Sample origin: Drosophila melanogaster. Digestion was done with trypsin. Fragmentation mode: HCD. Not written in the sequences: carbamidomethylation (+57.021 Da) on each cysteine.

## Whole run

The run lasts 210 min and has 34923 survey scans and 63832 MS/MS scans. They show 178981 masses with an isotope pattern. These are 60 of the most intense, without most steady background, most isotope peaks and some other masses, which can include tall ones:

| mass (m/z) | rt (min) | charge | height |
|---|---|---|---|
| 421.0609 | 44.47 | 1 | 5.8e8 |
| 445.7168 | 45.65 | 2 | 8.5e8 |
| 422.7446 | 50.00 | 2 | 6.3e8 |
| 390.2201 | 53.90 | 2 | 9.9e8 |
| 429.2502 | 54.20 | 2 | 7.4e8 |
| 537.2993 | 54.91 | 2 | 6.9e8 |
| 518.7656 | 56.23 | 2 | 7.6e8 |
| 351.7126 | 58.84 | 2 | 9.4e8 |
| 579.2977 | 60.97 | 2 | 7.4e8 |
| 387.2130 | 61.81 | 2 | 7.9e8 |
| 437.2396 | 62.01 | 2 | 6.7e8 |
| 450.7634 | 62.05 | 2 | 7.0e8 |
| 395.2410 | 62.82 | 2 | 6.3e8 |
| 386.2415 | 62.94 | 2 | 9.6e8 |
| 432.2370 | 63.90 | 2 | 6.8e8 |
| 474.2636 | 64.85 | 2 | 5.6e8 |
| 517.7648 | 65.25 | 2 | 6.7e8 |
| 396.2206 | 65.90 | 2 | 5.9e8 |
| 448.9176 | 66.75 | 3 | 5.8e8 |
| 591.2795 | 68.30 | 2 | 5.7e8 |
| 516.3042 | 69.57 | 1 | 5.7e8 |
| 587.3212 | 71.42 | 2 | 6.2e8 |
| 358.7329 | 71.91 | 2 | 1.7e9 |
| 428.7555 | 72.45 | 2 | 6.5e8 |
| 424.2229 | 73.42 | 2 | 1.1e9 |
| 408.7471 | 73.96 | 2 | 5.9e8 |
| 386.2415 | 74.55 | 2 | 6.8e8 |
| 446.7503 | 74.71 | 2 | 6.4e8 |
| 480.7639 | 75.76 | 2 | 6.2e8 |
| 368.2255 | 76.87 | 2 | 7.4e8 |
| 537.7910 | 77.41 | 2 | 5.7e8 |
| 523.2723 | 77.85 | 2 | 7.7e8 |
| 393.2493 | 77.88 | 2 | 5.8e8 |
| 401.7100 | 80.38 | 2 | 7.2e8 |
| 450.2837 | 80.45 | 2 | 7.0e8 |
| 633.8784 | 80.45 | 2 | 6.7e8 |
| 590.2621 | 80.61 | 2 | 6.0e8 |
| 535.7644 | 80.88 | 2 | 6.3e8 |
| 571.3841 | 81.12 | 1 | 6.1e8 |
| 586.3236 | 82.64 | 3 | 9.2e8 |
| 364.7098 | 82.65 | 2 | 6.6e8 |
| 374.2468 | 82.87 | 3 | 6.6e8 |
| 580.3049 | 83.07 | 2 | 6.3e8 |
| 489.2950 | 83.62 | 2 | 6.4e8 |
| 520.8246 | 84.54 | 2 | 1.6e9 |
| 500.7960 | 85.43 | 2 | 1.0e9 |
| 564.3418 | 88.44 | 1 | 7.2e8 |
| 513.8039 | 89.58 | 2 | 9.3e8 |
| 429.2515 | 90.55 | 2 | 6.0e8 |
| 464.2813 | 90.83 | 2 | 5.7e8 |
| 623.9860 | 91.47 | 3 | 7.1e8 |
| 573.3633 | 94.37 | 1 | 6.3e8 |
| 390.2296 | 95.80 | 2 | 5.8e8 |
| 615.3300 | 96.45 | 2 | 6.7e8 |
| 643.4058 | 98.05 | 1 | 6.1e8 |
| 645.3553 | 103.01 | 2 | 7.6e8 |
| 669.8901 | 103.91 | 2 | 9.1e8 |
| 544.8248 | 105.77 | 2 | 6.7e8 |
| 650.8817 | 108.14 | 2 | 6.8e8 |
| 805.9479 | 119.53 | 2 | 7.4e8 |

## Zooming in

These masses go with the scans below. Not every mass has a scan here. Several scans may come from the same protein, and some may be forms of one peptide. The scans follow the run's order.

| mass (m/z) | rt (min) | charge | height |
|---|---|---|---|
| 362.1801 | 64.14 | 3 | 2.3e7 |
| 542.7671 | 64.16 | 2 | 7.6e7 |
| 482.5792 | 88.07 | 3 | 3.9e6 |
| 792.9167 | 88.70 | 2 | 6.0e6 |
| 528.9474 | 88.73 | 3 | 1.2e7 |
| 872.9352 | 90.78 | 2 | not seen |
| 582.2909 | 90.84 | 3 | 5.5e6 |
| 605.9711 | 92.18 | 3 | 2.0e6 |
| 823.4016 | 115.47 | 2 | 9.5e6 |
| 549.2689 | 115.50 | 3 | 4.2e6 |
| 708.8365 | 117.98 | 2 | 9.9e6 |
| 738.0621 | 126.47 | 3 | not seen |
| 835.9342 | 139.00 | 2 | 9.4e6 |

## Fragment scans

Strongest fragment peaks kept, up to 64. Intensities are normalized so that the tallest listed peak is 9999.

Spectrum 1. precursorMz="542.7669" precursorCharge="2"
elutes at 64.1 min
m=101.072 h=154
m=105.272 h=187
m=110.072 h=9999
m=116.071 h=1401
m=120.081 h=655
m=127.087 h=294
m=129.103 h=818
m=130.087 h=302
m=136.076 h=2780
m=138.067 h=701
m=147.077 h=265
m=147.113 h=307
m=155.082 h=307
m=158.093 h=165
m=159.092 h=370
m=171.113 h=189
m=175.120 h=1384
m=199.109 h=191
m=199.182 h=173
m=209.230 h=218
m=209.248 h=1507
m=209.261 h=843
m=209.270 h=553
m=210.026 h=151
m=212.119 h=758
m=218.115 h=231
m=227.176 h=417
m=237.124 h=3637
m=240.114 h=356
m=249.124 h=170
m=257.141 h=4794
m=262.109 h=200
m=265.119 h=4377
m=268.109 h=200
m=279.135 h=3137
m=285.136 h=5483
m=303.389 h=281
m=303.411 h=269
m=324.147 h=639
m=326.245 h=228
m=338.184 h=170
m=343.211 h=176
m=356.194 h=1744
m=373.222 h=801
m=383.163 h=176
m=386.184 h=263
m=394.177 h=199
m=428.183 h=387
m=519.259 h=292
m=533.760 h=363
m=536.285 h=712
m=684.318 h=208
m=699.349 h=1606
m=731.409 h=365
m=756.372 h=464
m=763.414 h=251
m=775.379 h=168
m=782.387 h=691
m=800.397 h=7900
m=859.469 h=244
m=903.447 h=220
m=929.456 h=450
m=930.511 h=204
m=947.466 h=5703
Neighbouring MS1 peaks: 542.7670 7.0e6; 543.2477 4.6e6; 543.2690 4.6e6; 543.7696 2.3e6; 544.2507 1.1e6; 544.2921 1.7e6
Fragment matches:
| m/z | ion |
|---|---|
| 175.120 | y1 +R |
| 373.222 | y3 +PT |
| 536.285 | y4 +Y |
| 699.349 | y5 +Y |
| 800.397 | y6 +T |
| 947.466 | y7 +F |
| 285.136 | b2 +HF |
| 386.184 | b3 +T |
| 158.093 | y1-NH3 |
| 356.194 | y3-NH3 |
| 519.259 | y4-NH3 |
| 782.387 | y6-H2O |
| 929.456 | y7-H2O |
| 257.141 | a2 |
| 533.760 | precursor-H2O²⁺ |
| 171.113 | PT-CO internal |
| 199.109 | PT internal |
| 237.124 | TY-CO internal |
| 249.124 | FT internal |
| 265.119 | TY internal |
| 428.183 | TYY internal |
| 110.072 | immonium H |
| 120.081 | immonium F |
| 136.076 | immonium Y |
Peptide call: HFTYYPTR
Confidence in the match: confident, 99%

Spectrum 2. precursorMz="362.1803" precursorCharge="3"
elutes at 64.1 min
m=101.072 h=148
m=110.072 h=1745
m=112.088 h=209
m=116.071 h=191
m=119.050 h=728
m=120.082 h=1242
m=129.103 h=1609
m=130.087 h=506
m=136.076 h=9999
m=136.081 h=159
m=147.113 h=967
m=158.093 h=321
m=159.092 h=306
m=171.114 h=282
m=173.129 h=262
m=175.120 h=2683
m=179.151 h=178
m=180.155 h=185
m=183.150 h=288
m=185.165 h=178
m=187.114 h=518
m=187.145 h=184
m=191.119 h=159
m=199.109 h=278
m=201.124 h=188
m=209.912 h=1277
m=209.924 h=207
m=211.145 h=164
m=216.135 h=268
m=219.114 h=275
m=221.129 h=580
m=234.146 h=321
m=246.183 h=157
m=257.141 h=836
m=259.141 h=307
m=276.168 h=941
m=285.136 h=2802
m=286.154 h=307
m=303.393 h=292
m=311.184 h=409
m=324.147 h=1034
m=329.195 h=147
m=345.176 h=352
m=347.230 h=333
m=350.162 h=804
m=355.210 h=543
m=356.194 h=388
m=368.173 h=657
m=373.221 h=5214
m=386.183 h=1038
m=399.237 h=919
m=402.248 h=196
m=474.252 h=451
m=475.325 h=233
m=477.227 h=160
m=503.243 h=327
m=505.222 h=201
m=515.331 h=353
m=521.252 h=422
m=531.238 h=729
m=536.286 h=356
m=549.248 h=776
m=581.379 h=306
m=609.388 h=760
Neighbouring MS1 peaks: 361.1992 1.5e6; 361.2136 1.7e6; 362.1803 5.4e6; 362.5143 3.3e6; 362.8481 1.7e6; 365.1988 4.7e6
Same neutral mass as scan 1, at another charge and at about the same time. The peaks in common include that scan's b2, b3, y1, y3 and y4.
Fragment matches:
| m/z | ion |
|---|---|
| 175.120 | y1 +R |
| 276.168 | y2 +T |
| 373.221 | y3 +P |
| 187.114 | y3²⁺ |
| 536.286 | y4 +Y |
| 285.136 | b2 +HF |
| 386.183 | b3 +T |
| 549.248 | b4 +Y |
| 158.093 | y1-NH3 |
| 259.141 | y2-NH3 |
| 355.210 | y3-H2O |
| 356.194 | y3-NH3 |
| 368.173 | b3-H2O |
| 531.238 | b4-H2O |
| 257.141 | a2 |
| 521.252 | a4 |
| 171.114 | PT-CO internal |
| 199.109 | PT internal |
| 110.072 | immonium H |
| 112.088 | immonium R-NH3 |
| 120.082 | immonium F |
| 136.076 | immonium Y |
Peptide call: HFTYYPTR
Confidence in the match: confident, 99%

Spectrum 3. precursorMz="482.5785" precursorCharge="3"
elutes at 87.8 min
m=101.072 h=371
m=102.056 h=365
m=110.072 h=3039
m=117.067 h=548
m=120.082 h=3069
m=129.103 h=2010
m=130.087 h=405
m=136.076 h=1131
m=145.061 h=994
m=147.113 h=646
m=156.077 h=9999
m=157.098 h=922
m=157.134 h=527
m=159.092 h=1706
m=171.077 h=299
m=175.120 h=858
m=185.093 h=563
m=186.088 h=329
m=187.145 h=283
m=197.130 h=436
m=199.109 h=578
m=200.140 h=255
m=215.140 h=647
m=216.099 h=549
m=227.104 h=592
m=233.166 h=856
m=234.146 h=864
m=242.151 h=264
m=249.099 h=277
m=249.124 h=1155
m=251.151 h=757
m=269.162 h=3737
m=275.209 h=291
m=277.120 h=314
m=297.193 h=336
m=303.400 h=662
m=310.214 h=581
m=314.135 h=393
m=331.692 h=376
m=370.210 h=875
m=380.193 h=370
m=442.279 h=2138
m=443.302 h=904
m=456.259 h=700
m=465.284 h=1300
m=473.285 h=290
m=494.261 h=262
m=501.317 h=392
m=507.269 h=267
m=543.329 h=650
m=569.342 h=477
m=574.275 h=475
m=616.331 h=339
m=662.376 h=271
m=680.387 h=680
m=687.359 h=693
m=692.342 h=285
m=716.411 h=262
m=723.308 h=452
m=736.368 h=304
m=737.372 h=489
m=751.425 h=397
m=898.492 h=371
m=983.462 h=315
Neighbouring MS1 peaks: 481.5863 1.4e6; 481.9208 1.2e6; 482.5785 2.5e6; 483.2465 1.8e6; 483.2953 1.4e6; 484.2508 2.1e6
Fragment matches:
| m/z | ion |
|---|---|
| 175.120 | y1 +R |
| 442.279 | y4 +PGL |
| 543.329 | y5 +T |
| 680.387 | y6 +H |
| 751.425 | y7 +A |
| 898.492 | y8 +F |
| 185.093 | b2 +SP |
| 314.135 | b3 +E |
| 662.376 | y6-H2O |
| 331.692 | y6-H2O²⁺ |
| 157.098 | a2 |
| 102.056 | immonium E |
| 110.072 | immonium H |
| 120.082 | immonium F |
| 136.076 | immonium Y |
Peptide call: SPEAYFAHTPGLR
Confidence in the match: confident, 98%

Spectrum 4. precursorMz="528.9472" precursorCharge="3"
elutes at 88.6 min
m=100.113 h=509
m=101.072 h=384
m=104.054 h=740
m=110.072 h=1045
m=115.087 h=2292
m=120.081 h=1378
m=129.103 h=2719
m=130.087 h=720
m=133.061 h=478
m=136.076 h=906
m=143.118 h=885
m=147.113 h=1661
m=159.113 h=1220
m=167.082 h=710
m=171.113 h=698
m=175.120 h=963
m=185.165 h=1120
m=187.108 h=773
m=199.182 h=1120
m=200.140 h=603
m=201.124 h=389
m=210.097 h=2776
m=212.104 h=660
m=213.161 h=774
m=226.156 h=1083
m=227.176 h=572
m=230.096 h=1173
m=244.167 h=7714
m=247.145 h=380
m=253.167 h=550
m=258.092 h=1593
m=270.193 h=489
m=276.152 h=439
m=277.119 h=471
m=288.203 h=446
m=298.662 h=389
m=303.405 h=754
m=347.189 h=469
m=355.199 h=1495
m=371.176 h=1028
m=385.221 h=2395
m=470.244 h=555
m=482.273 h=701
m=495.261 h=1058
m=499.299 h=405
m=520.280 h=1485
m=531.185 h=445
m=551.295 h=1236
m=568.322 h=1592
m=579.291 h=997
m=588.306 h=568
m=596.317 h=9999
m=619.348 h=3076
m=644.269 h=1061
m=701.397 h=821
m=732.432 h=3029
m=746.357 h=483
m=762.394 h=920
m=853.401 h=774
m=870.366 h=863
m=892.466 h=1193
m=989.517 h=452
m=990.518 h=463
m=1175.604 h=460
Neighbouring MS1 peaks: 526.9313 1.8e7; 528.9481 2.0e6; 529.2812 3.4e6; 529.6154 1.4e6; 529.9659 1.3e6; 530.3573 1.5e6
Fragment matches:
| m/z | ion |
|---|---|
| 147.113 | y1 +K |
| 244.167 | y2 +P |
| 187.108 | y3²⁺ +E |
| 520.280 | y4 +F |
| 619.348 | y5 +V |
| 732.432 | y6 +I |
| 892.466 | y7 +C |
| 989.517 | y8 +P |
| 495.261 | y8²⁺ |
| 270.193 | b2 +IR |
| 385.221 | b3 +D |
| 482.273 | b4 +P |
| 596.317 | b5 +N |
| 298.662 | b5²⁺ |
| 347.189 | b6²⁺ +P |
| 853.401 | b7 +C |
| 129.103 | y1-H2O |
| 130.087 | y1-NH3 |
| 226.156 | y2-H2O |
| 355.199 | y3-H2O |
| 253.167 | b2-NH3 |
| 579.291 | b5-NH3 |
| 568.322 | a5 |
| 185.165 | IV-CO internal |
| 212.104 | PN internal |
| 213.161 | IV internal |
| 230.096 | PC-CO internal |
| 247.145 | VF internal |
| 258.092 | PC internal |
| 277.119 | FE internal |
| 371.176 | PCI internal |
| 470.244 | PCIV internal |
| 746.357 | PCIVFE internal |
| 120.081 | immonium F |
| 990.518 | y8 M+1 |
Peptide call: IRDPNPCIVFEPK
Confidence in the match: confident, 99%

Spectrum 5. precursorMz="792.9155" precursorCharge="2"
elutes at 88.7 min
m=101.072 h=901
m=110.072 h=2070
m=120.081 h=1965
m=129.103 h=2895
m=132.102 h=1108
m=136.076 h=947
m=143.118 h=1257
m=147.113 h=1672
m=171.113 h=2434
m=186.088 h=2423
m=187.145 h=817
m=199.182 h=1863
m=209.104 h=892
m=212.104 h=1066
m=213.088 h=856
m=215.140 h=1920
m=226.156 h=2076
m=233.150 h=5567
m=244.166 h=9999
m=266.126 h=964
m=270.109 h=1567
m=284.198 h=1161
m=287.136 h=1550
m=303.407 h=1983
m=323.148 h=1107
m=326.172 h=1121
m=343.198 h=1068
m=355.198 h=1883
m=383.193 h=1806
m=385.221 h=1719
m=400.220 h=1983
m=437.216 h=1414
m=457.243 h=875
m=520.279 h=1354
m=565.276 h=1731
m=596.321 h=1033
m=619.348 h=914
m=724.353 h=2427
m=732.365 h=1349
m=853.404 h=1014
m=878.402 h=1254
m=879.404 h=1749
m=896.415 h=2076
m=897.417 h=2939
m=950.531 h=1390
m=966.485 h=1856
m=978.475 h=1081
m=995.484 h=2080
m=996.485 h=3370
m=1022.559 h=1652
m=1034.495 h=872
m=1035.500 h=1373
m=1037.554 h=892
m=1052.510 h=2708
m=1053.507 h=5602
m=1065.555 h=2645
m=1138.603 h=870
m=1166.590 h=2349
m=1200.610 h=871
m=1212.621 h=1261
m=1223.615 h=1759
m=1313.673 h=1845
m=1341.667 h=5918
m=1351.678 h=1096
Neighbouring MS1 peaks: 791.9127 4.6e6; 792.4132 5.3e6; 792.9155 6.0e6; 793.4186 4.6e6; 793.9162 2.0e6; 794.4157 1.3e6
The same neutral mass as scan 4, in a different charge state and at about the same time. Recurring here: scan 4's b3, b5, b7, y1, y2, y4 and y5.
Fragment matches:
| m/z | ion |
|---|---|
| 147.113 | y1 +K |
| 244.166 | y2 +P |
| 520.279 | y4 +FE |
| 619.348 | y5 +V |
| 1200.610 | y10 |
| 385.221 | b3 +IRD |
| 596.321 | b5 +PN |
| 853.404 | b7 +PC |
| 966.485 | b8 +I |
| 1065.555 | b9 +V |
| 1212.621 | b10 +F |
| 1341.667 | b11 +E |
| 129.103 | y1-H2O |
| 226.156 | y2-H2O |
| 355.198 | y3-H2O |
| 1037.554 | a9 |
| 1313.673 | a11 |
| 120.081 | immonium F |
Peptide call: IRDPNPCIVFEPK
Confidence in the match: confident, 99%

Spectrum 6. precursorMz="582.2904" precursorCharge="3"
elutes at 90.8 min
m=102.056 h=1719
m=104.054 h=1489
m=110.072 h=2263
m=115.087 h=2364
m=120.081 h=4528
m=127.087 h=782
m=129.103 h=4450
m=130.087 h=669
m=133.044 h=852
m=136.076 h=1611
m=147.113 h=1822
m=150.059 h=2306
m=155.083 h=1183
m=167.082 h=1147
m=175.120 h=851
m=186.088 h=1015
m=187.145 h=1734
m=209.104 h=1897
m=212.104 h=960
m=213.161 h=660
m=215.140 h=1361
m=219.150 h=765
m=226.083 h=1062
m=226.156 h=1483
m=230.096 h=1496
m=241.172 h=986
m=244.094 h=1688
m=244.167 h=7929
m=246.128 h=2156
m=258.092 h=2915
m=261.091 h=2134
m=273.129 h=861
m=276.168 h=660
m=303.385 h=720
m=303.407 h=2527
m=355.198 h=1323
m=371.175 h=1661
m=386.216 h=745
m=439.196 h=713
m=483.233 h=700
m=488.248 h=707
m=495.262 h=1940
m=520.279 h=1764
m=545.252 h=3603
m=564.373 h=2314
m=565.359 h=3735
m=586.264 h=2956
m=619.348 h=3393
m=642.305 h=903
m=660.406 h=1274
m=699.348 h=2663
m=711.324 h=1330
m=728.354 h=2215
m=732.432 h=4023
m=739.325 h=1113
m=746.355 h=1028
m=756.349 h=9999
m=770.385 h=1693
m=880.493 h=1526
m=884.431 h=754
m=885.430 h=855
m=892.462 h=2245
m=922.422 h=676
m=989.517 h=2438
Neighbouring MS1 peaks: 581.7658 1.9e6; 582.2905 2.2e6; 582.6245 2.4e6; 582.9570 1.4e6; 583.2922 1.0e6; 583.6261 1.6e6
Relative to scan 4, this peptide measures about 160.03 Da heavier. Shared peaks include scan 4's y1, y2, y4, y5, y6, y7, y8 and y8²⁺. Shifted by that mass: that scan's b3 to 545.252 (b4 here), b4 to 642.305 (b5 here), b5 to 756.349 (b6 here).
Fragment matches:
| m/z | ion |
|---|---|
| 147.113 | y1 +K |
| 244.167 | y2 +P |
| 520.279 | y4 +FE |
| 619.348 | y5 +V |
| 732.432 | y6 +I |
| 892.462 | y7 +C |
| 989.517 | y8 +P |
| 495.262 | y8²⁺ |
| 545.252 | b4 |
| 273.129 | b4²⁺ |
| 642.305 | b5 +P |
| 756.349 | b6 +N |
| 129.103 | y1-H2O |
| 130.087 | y1-NH3 |
| 226.156 | y2-H2O |
| 355.198 | y3-H2O |
| 739.325 | b6-NH3 |
| 133.044 | a1 |
| 246.128 | a2 |
| 728.354 | a6 |
| 212.104 | PN internal |
| 213.161 | IV internal |
| 230.096 | PC-CO internal |
| 258.092 | PC internal |
| 371.175 | PCI internal |
| 483.233 | RDPN internal |
| 746.355 | PCIVFE internal |
| 102.056 | immonium E |
| 120.081 | immonium F |
Peptide call: CIRDPNPCIVFEPK
Confidence in the match: confident, 99%

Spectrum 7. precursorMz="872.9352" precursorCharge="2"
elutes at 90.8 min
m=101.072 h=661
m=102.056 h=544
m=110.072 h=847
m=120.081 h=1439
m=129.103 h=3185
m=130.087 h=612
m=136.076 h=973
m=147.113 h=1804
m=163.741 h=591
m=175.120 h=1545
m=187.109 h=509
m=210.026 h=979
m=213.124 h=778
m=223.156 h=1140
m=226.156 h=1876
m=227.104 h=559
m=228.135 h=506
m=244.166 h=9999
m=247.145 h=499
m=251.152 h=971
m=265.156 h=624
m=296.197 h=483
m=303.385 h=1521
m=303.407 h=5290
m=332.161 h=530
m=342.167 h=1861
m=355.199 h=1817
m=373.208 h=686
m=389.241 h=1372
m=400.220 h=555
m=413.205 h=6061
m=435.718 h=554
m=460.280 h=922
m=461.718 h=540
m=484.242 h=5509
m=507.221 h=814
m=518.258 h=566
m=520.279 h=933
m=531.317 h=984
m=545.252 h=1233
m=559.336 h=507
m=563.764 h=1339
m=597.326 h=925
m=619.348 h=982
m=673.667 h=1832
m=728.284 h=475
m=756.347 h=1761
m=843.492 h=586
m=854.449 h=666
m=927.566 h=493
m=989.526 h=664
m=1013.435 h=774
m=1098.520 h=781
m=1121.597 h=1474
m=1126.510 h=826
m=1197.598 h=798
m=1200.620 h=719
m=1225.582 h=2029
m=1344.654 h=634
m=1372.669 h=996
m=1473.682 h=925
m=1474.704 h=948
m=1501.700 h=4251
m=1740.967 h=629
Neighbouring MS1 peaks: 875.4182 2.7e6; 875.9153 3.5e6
The same neutral mass as scan 6, at another charge and at about the same time. Recurring here: scan 6's b4, b6, y1, y2, y4, y5 and y8.
Fragment matches:
| m/z | ion |
|---|---|
| 147.113 | y1 +K |
| 244.166 | y2 +P |
| 373.208 | y3 +E |
| 520.279 | y4 +F |
| 619.348 | y5 +V |
| 989.526 | y8 +PCI |
| 1200.620 | y10 +PN |
| 545.252 | b4 |
| 756.347 | b6 +PN |
| 1013.435 | b8 +PC |
| 507.221 | b8²⁺ |
| 1126.510 | b9 +I |
| 563.764 | b9²⁺ |
| 1225.582 | b10 +V |
| 1501.700 | b12 +FE |
| 129.103 | y1-H2O |
| 130.087 | y1-NH3 |
| 226.156 | y2-H2O |
| 355.199 | y3-H2O |
| 1098.520 | a9 |
| 1197.598 | a10 |
| 227.104 | EP internal |
| 247.145 | VF internal |
| 102.056 | immonium E |
| 120.081 | immonium F |
Peptide call: CIRDPNPCIVFEPK
Confidence in the match: confident, 99%

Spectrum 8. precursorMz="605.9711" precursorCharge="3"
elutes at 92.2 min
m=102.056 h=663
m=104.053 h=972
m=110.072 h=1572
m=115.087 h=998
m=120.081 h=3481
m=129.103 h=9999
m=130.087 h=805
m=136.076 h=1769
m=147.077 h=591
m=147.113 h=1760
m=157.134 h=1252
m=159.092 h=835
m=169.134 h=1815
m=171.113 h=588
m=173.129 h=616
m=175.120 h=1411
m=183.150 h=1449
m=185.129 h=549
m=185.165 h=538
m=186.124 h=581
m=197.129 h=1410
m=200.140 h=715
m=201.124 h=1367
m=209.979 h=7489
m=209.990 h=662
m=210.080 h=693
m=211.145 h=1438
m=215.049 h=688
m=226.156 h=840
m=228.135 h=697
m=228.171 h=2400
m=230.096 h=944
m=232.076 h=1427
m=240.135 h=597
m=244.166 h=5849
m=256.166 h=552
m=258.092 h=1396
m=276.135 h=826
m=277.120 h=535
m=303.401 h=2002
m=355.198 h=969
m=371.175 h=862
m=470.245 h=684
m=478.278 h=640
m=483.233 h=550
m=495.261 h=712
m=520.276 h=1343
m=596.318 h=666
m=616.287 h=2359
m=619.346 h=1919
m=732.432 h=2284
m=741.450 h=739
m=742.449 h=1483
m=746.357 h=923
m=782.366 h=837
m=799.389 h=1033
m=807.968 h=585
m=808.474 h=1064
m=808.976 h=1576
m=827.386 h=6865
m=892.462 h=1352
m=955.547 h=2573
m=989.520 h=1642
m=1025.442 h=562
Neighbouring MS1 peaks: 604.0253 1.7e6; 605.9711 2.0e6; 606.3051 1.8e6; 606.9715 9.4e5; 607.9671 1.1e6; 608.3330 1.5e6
Relative to scan 7, the neutral mass is about 71.04 Da heavier. Recurring here: scan 7's y1, y2, y4, y5 and y8. Shifted by that mass: scan 7's b4 to 616.287 (b5 here), b6 to 827.386 (b7 here).
Fragment matches:
| m/z | ion |
|---|---|
| 147.113 | y1 +K |
| 244.166 | y2 +P |
| 520.276 | y4 +FE |
| 619.346 | y5 +V |
| 732.432 | y6 +I |
| 892.462 | y7 +C |
| 989.520 | y8 +P |
| 495.261 | y8²⁺ |
| 232.076 | b2 +AC |
| 616.287 | b5 +IRD |
| 827.386 | b7 +PN |
| 129.103 | y1-H2O |
| 130.087 | y1-NH3 |
| 226.156 | y2-H2O |
| 355.198 | y3-H2O |
| 799.389 | a7 |
| 371.175 | PCI internal |
| 470.245 | PCIV internal |
| 483.233 | RDPN internal |
| 746.357 | PCIVFE internal |
| 102.056 | immonium E |
| 120.081 | immonium F |
Peptide call: ACIRDPNPCIVFEPK
Confidence in the match: confident, 99%

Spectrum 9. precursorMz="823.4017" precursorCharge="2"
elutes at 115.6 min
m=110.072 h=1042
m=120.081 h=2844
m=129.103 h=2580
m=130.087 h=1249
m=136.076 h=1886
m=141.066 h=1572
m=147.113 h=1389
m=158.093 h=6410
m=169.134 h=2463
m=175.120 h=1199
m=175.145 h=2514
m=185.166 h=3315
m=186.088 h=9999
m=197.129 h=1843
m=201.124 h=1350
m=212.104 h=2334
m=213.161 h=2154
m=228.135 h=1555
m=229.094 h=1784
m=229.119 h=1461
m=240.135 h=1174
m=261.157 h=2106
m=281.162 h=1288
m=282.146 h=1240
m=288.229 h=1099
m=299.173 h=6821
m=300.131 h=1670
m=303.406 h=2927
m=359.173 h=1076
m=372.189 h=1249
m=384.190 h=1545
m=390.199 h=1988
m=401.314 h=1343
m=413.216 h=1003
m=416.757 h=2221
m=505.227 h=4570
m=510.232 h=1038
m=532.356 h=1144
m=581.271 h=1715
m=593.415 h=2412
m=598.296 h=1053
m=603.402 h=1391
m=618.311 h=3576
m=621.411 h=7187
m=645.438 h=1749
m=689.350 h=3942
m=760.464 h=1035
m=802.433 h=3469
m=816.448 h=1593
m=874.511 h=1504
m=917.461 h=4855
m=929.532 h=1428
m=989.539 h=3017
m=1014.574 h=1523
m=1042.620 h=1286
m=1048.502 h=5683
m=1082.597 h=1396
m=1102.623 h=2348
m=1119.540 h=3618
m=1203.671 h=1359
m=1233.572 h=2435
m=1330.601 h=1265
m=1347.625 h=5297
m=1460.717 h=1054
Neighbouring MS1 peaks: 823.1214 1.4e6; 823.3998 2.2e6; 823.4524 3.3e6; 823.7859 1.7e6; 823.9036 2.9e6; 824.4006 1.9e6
Fragment matches:
| m/z | ion |
|---|---|
| 147.113 | y1 +K |
| 261.157 | y2 +N |
| 390.199 | y3 +E |
| 505.227 | y4 +D |
| 618.311 | y5 +L |
| 689.350 | y6 +A |
| 802.433 | y7 +L |
| 917.461 | y8 +D |
| 1048.502 | y9 +M |
| 1119.540 | y10 +A |
| 1233.572 | y11 +N |
| 1347.625 | y12 +N |
| 1460.717 | y13 +I |
| 186.088 | b2 +NA |
| 299.173 | b3 +I |
| 413.216 | b4 +N |
| 598.296 | b6 +NA |
| 129.103 | y1-H2O |
| 130.087 | y1-NH3 |
| 372.189 | y3-H2O |
| 1330.601 | y12-NH3 |
| 281.162 | b3-H2O |
| 282.146 | b3-NH3 |
| 510.232 | b5-NH3 |
| 581.271 | b6-NH3 |
| 158.093 | a2 |
| 201.124 | DL-CO internal |
| 228.135 | IN internal |
| 229.094 | NN internal |
| 229.119 | DL internal |
| 300.131 | NNA internal |
Peptide call: NAINNAMDLALDENK
Confidence in the match: confident, 99%

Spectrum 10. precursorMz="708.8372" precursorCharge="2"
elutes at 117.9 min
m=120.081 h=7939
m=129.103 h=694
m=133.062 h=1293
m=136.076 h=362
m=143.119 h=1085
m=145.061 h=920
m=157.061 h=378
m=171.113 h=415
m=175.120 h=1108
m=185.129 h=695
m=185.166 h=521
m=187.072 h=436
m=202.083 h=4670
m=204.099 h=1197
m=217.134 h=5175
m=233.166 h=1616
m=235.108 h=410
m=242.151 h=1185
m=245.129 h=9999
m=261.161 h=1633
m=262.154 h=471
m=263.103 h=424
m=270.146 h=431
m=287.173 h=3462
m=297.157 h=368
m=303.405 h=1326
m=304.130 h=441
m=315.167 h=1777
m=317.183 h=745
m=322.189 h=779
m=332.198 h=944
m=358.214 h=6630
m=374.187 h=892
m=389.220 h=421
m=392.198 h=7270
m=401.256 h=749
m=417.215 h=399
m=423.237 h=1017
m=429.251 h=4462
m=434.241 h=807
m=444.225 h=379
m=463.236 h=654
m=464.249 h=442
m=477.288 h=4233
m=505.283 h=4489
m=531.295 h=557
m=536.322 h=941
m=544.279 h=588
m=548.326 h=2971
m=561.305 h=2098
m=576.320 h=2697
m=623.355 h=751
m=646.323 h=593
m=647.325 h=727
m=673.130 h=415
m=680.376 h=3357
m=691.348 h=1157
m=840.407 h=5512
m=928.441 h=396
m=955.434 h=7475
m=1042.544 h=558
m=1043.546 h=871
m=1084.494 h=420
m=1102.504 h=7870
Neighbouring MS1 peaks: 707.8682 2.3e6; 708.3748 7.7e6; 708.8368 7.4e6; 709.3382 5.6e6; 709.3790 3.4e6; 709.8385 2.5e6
Fragment matches:
| m/z | ion |
|---|---|
| 175.120 | y1 +R |
| 322.189 | y2 +F |
| 423.237 | y3 +T |
| 536.322 | y4 +L |
| 623.355 | y5 +S |
| 680.376 | y6 +G |
| 840.407 | y7 +C |
| 955.434 | y8 +D |
| 1102.504 | y9 +F |
| 145.061 | b2 +SG |
| 202.083 | b3 +G |
| 315.167 | b4 +L |
| 1084.494 | y9-H2O |
| 297.157 | b4-H2O |
| 444.225 | b5-H2O |
| 287.173 | a4 |
| 120.081 | immonium F |
Peptide call: SGGLFDCGSLTFR
Confidence in the match: confident, 99%

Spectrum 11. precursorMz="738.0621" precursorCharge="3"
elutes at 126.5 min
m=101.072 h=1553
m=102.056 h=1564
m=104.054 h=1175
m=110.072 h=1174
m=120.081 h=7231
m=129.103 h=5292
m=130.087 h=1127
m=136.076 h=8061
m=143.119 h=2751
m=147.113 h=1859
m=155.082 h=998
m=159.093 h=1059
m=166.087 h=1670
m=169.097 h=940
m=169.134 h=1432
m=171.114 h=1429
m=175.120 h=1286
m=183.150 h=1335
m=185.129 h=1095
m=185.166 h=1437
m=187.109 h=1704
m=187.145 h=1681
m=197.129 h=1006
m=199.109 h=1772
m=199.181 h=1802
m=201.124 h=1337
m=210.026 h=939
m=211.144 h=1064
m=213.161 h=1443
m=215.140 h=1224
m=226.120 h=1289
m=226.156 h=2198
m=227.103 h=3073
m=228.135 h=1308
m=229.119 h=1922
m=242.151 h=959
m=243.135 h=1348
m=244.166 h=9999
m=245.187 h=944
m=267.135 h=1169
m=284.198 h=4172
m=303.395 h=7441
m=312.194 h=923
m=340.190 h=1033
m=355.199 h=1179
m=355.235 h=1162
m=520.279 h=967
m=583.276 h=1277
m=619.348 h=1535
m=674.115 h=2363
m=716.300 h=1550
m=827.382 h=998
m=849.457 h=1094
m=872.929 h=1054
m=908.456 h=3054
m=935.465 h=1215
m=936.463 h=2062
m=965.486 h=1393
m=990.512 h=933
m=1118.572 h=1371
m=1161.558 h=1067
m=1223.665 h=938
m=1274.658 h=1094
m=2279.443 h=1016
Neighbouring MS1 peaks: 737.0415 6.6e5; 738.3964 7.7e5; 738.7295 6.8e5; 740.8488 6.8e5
Relative to scan 8, this peptide measures about 396.27 Da heavier. Shared peaks include scan 8's y1, y2, y4 and y5. Shifted by that mass: that scan's b7 to 1223.665 (b11 here).
Fragment matches:
| m/z | ion |
|---|---|
| 147.113 | y1 +K |
| 244.166 | y2 +P |
| 187.109 | y3²⁺ +E |
| 520.279 | y4 +F |
| 619.348 | y5 +V |
| 872.929 | y14²⁺ |
| 908.456 | y15²⁺ +A |
| 171.114 | b2 +GL |
| 284.198 | b3 +I |
| 1223.665 | b11 |
| 129.103 | y1-H2O |
| 130.087 | y1-NH3 |
| 226.156 | y2-H2O |
| 355.199 | y3-H2O |
| 143.119 | a2 |
| 102.056 | immonium E |
| 120.081 | immonium F |
Peptide call: GLILACIRDPNPCIVFEPK
Confidence in the match: confident, 99%

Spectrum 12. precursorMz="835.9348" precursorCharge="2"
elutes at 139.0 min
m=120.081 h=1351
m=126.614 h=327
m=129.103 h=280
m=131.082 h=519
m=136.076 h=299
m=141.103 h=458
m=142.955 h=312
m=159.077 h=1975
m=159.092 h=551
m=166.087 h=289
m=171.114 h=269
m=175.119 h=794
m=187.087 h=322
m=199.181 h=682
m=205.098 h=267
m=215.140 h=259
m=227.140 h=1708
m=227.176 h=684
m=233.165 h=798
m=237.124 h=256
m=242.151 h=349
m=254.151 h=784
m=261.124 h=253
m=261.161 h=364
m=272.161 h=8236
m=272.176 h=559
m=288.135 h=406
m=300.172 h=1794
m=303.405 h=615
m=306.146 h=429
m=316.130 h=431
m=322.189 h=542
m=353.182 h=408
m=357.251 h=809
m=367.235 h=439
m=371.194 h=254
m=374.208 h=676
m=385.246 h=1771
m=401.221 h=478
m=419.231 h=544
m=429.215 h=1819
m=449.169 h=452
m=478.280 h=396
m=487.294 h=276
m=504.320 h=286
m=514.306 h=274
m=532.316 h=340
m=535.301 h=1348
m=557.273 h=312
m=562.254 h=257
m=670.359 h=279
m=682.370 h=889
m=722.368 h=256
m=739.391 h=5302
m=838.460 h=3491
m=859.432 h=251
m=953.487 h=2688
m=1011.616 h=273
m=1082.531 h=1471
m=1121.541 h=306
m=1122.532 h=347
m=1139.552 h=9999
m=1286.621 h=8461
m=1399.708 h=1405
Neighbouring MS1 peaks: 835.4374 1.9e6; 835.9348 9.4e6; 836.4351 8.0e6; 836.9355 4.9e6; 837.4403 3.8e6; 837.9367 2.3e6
Fragment matches:
| m/z | ion |
|---|---|
| 175.119 | y1 +R |
| 322.189 | y2 +F |
| 478.280 | y4 +GV |
| 535.301 | y5 +G |
| 682.370 | y6 +F |
| 739.391 | y7 +G |
| 838.460 | y8 +V |
| 953.487 | y9 +D |
| 1082.531 | y10 +E |
| 1139.552 | y11 +G |
| 1286.621 | y12 +F |
| 1399.708 | y13 +L |
| 159.077 | b2 +SA |
| 272.161 | b3 +L |
| 385.246 | b4 +L |
| 532.316 | b5 +F |
| 722.368 | y7-NH3 |
| 1121.541 | y11-H2O |
| 1122.532 | y11-NH3 |
| 254.151 | b3-H2O |
| 367.235 | b4-H2O |
| 514.306 | b5-H2O |
| 131.082 | a2 |
| 357.251 | a4 |
| 504.320 | a5 |
| 199.181 | LL-CO internal |
| 205.098 | FG internal |
| 227.176 | LL internal |
| 233.165 | LF-CO internal |
| 261.161 | LF internal |
| 449.169 | FGED internal |
| 120.081 | immonium F |
Peptide call: SALLFGEDVGFGGVFR
Confidence in the match: confident, 99%

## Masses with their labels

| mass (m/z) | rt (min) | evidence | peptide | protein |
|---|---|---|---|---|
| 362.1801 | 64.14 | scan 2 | HFTYYPTR | 2-oxoisovalerate dehydrogenase subunit beta, mitochondrial (H0RNB9) |
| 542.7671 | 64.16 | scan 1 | HFTYYPTR | 2-oxoisovalerate dehydrogenase subunit beta, mitochondrial (H0RNB9) |
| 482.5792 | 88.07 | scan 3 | SPEAYFAHTPGLR | 2-oxoisovalerate dehydrogenase subunit beta, mitochondrial (H0RNB9) |
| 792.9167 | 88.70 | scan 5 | IRDPNPCIVFEPK | 2-oxoisovalerate dehydrogenase subunit beta, mitochondrial (H0RNB9) |
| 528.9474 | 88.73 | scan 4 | IRDPNPCIVFEPK | 2-oxoisovalerate dehydrogenase subunit beta, mitochondrial (H0RNB9) |
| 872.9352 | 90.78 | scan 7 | CIRDPNPCIVFEPK | 2-oxoisovalerate dehydrogenase subunit beta, mitochondrial (H0RNB9) |
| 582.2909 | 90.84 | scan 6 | CIRDPNPCIVFEPK | 2-oxoisovalerate dehydrogenase subunit beta, mitochondrial (H0RNB9) |
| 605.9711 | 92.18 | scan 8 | ACIRDPNPCIVFEPK | 2-oxoisovalerate dehydrogenase subunit beta, mitochondrial (H0RNB9) |
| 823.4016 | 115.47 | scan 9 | NAINNAMDLALDENK | 2-oxoisovalerate dehydrogenase subunit beta, mitochondrial (H0RNB9) |
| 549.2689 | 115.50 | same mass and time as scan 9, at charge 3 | NAINNAMDLALDENK | 2-oxoisovalerate dehydrogenase subunit beta, mitochondrial (H0RNB9) |
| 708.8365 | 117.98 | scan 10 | SGGLFDCGSLTFR | 2-oxoisovalerate dehydrogenase subunit beta, mitochondrial (H0RNB9) |
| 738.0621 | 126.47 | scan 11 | GLILACIRDPNPCIVFEPK | 2-oxoisovalerate dehydrogenase subunit beta, mitochondrial (H0RNB9) |
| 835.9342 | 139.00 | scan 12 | SALLFGEDVGFGGVFR | 2-oxoisovalerate dehydrogenase subunit beta, mitochondrial (H0RNB9) |

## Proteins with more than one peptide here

- Scans 1, 2, 3, 4, 5, 6, 7, 8, 9, 10, 11 and 12: 9 peptides of 2-oxoisovalerate dehydrogenase subunit beta, mitochondrial (CG17691-RE, H0RNB9). These scans cover residues 56-63, 74-104, 170-182, 198-210 and 222-240 of its 391 residues.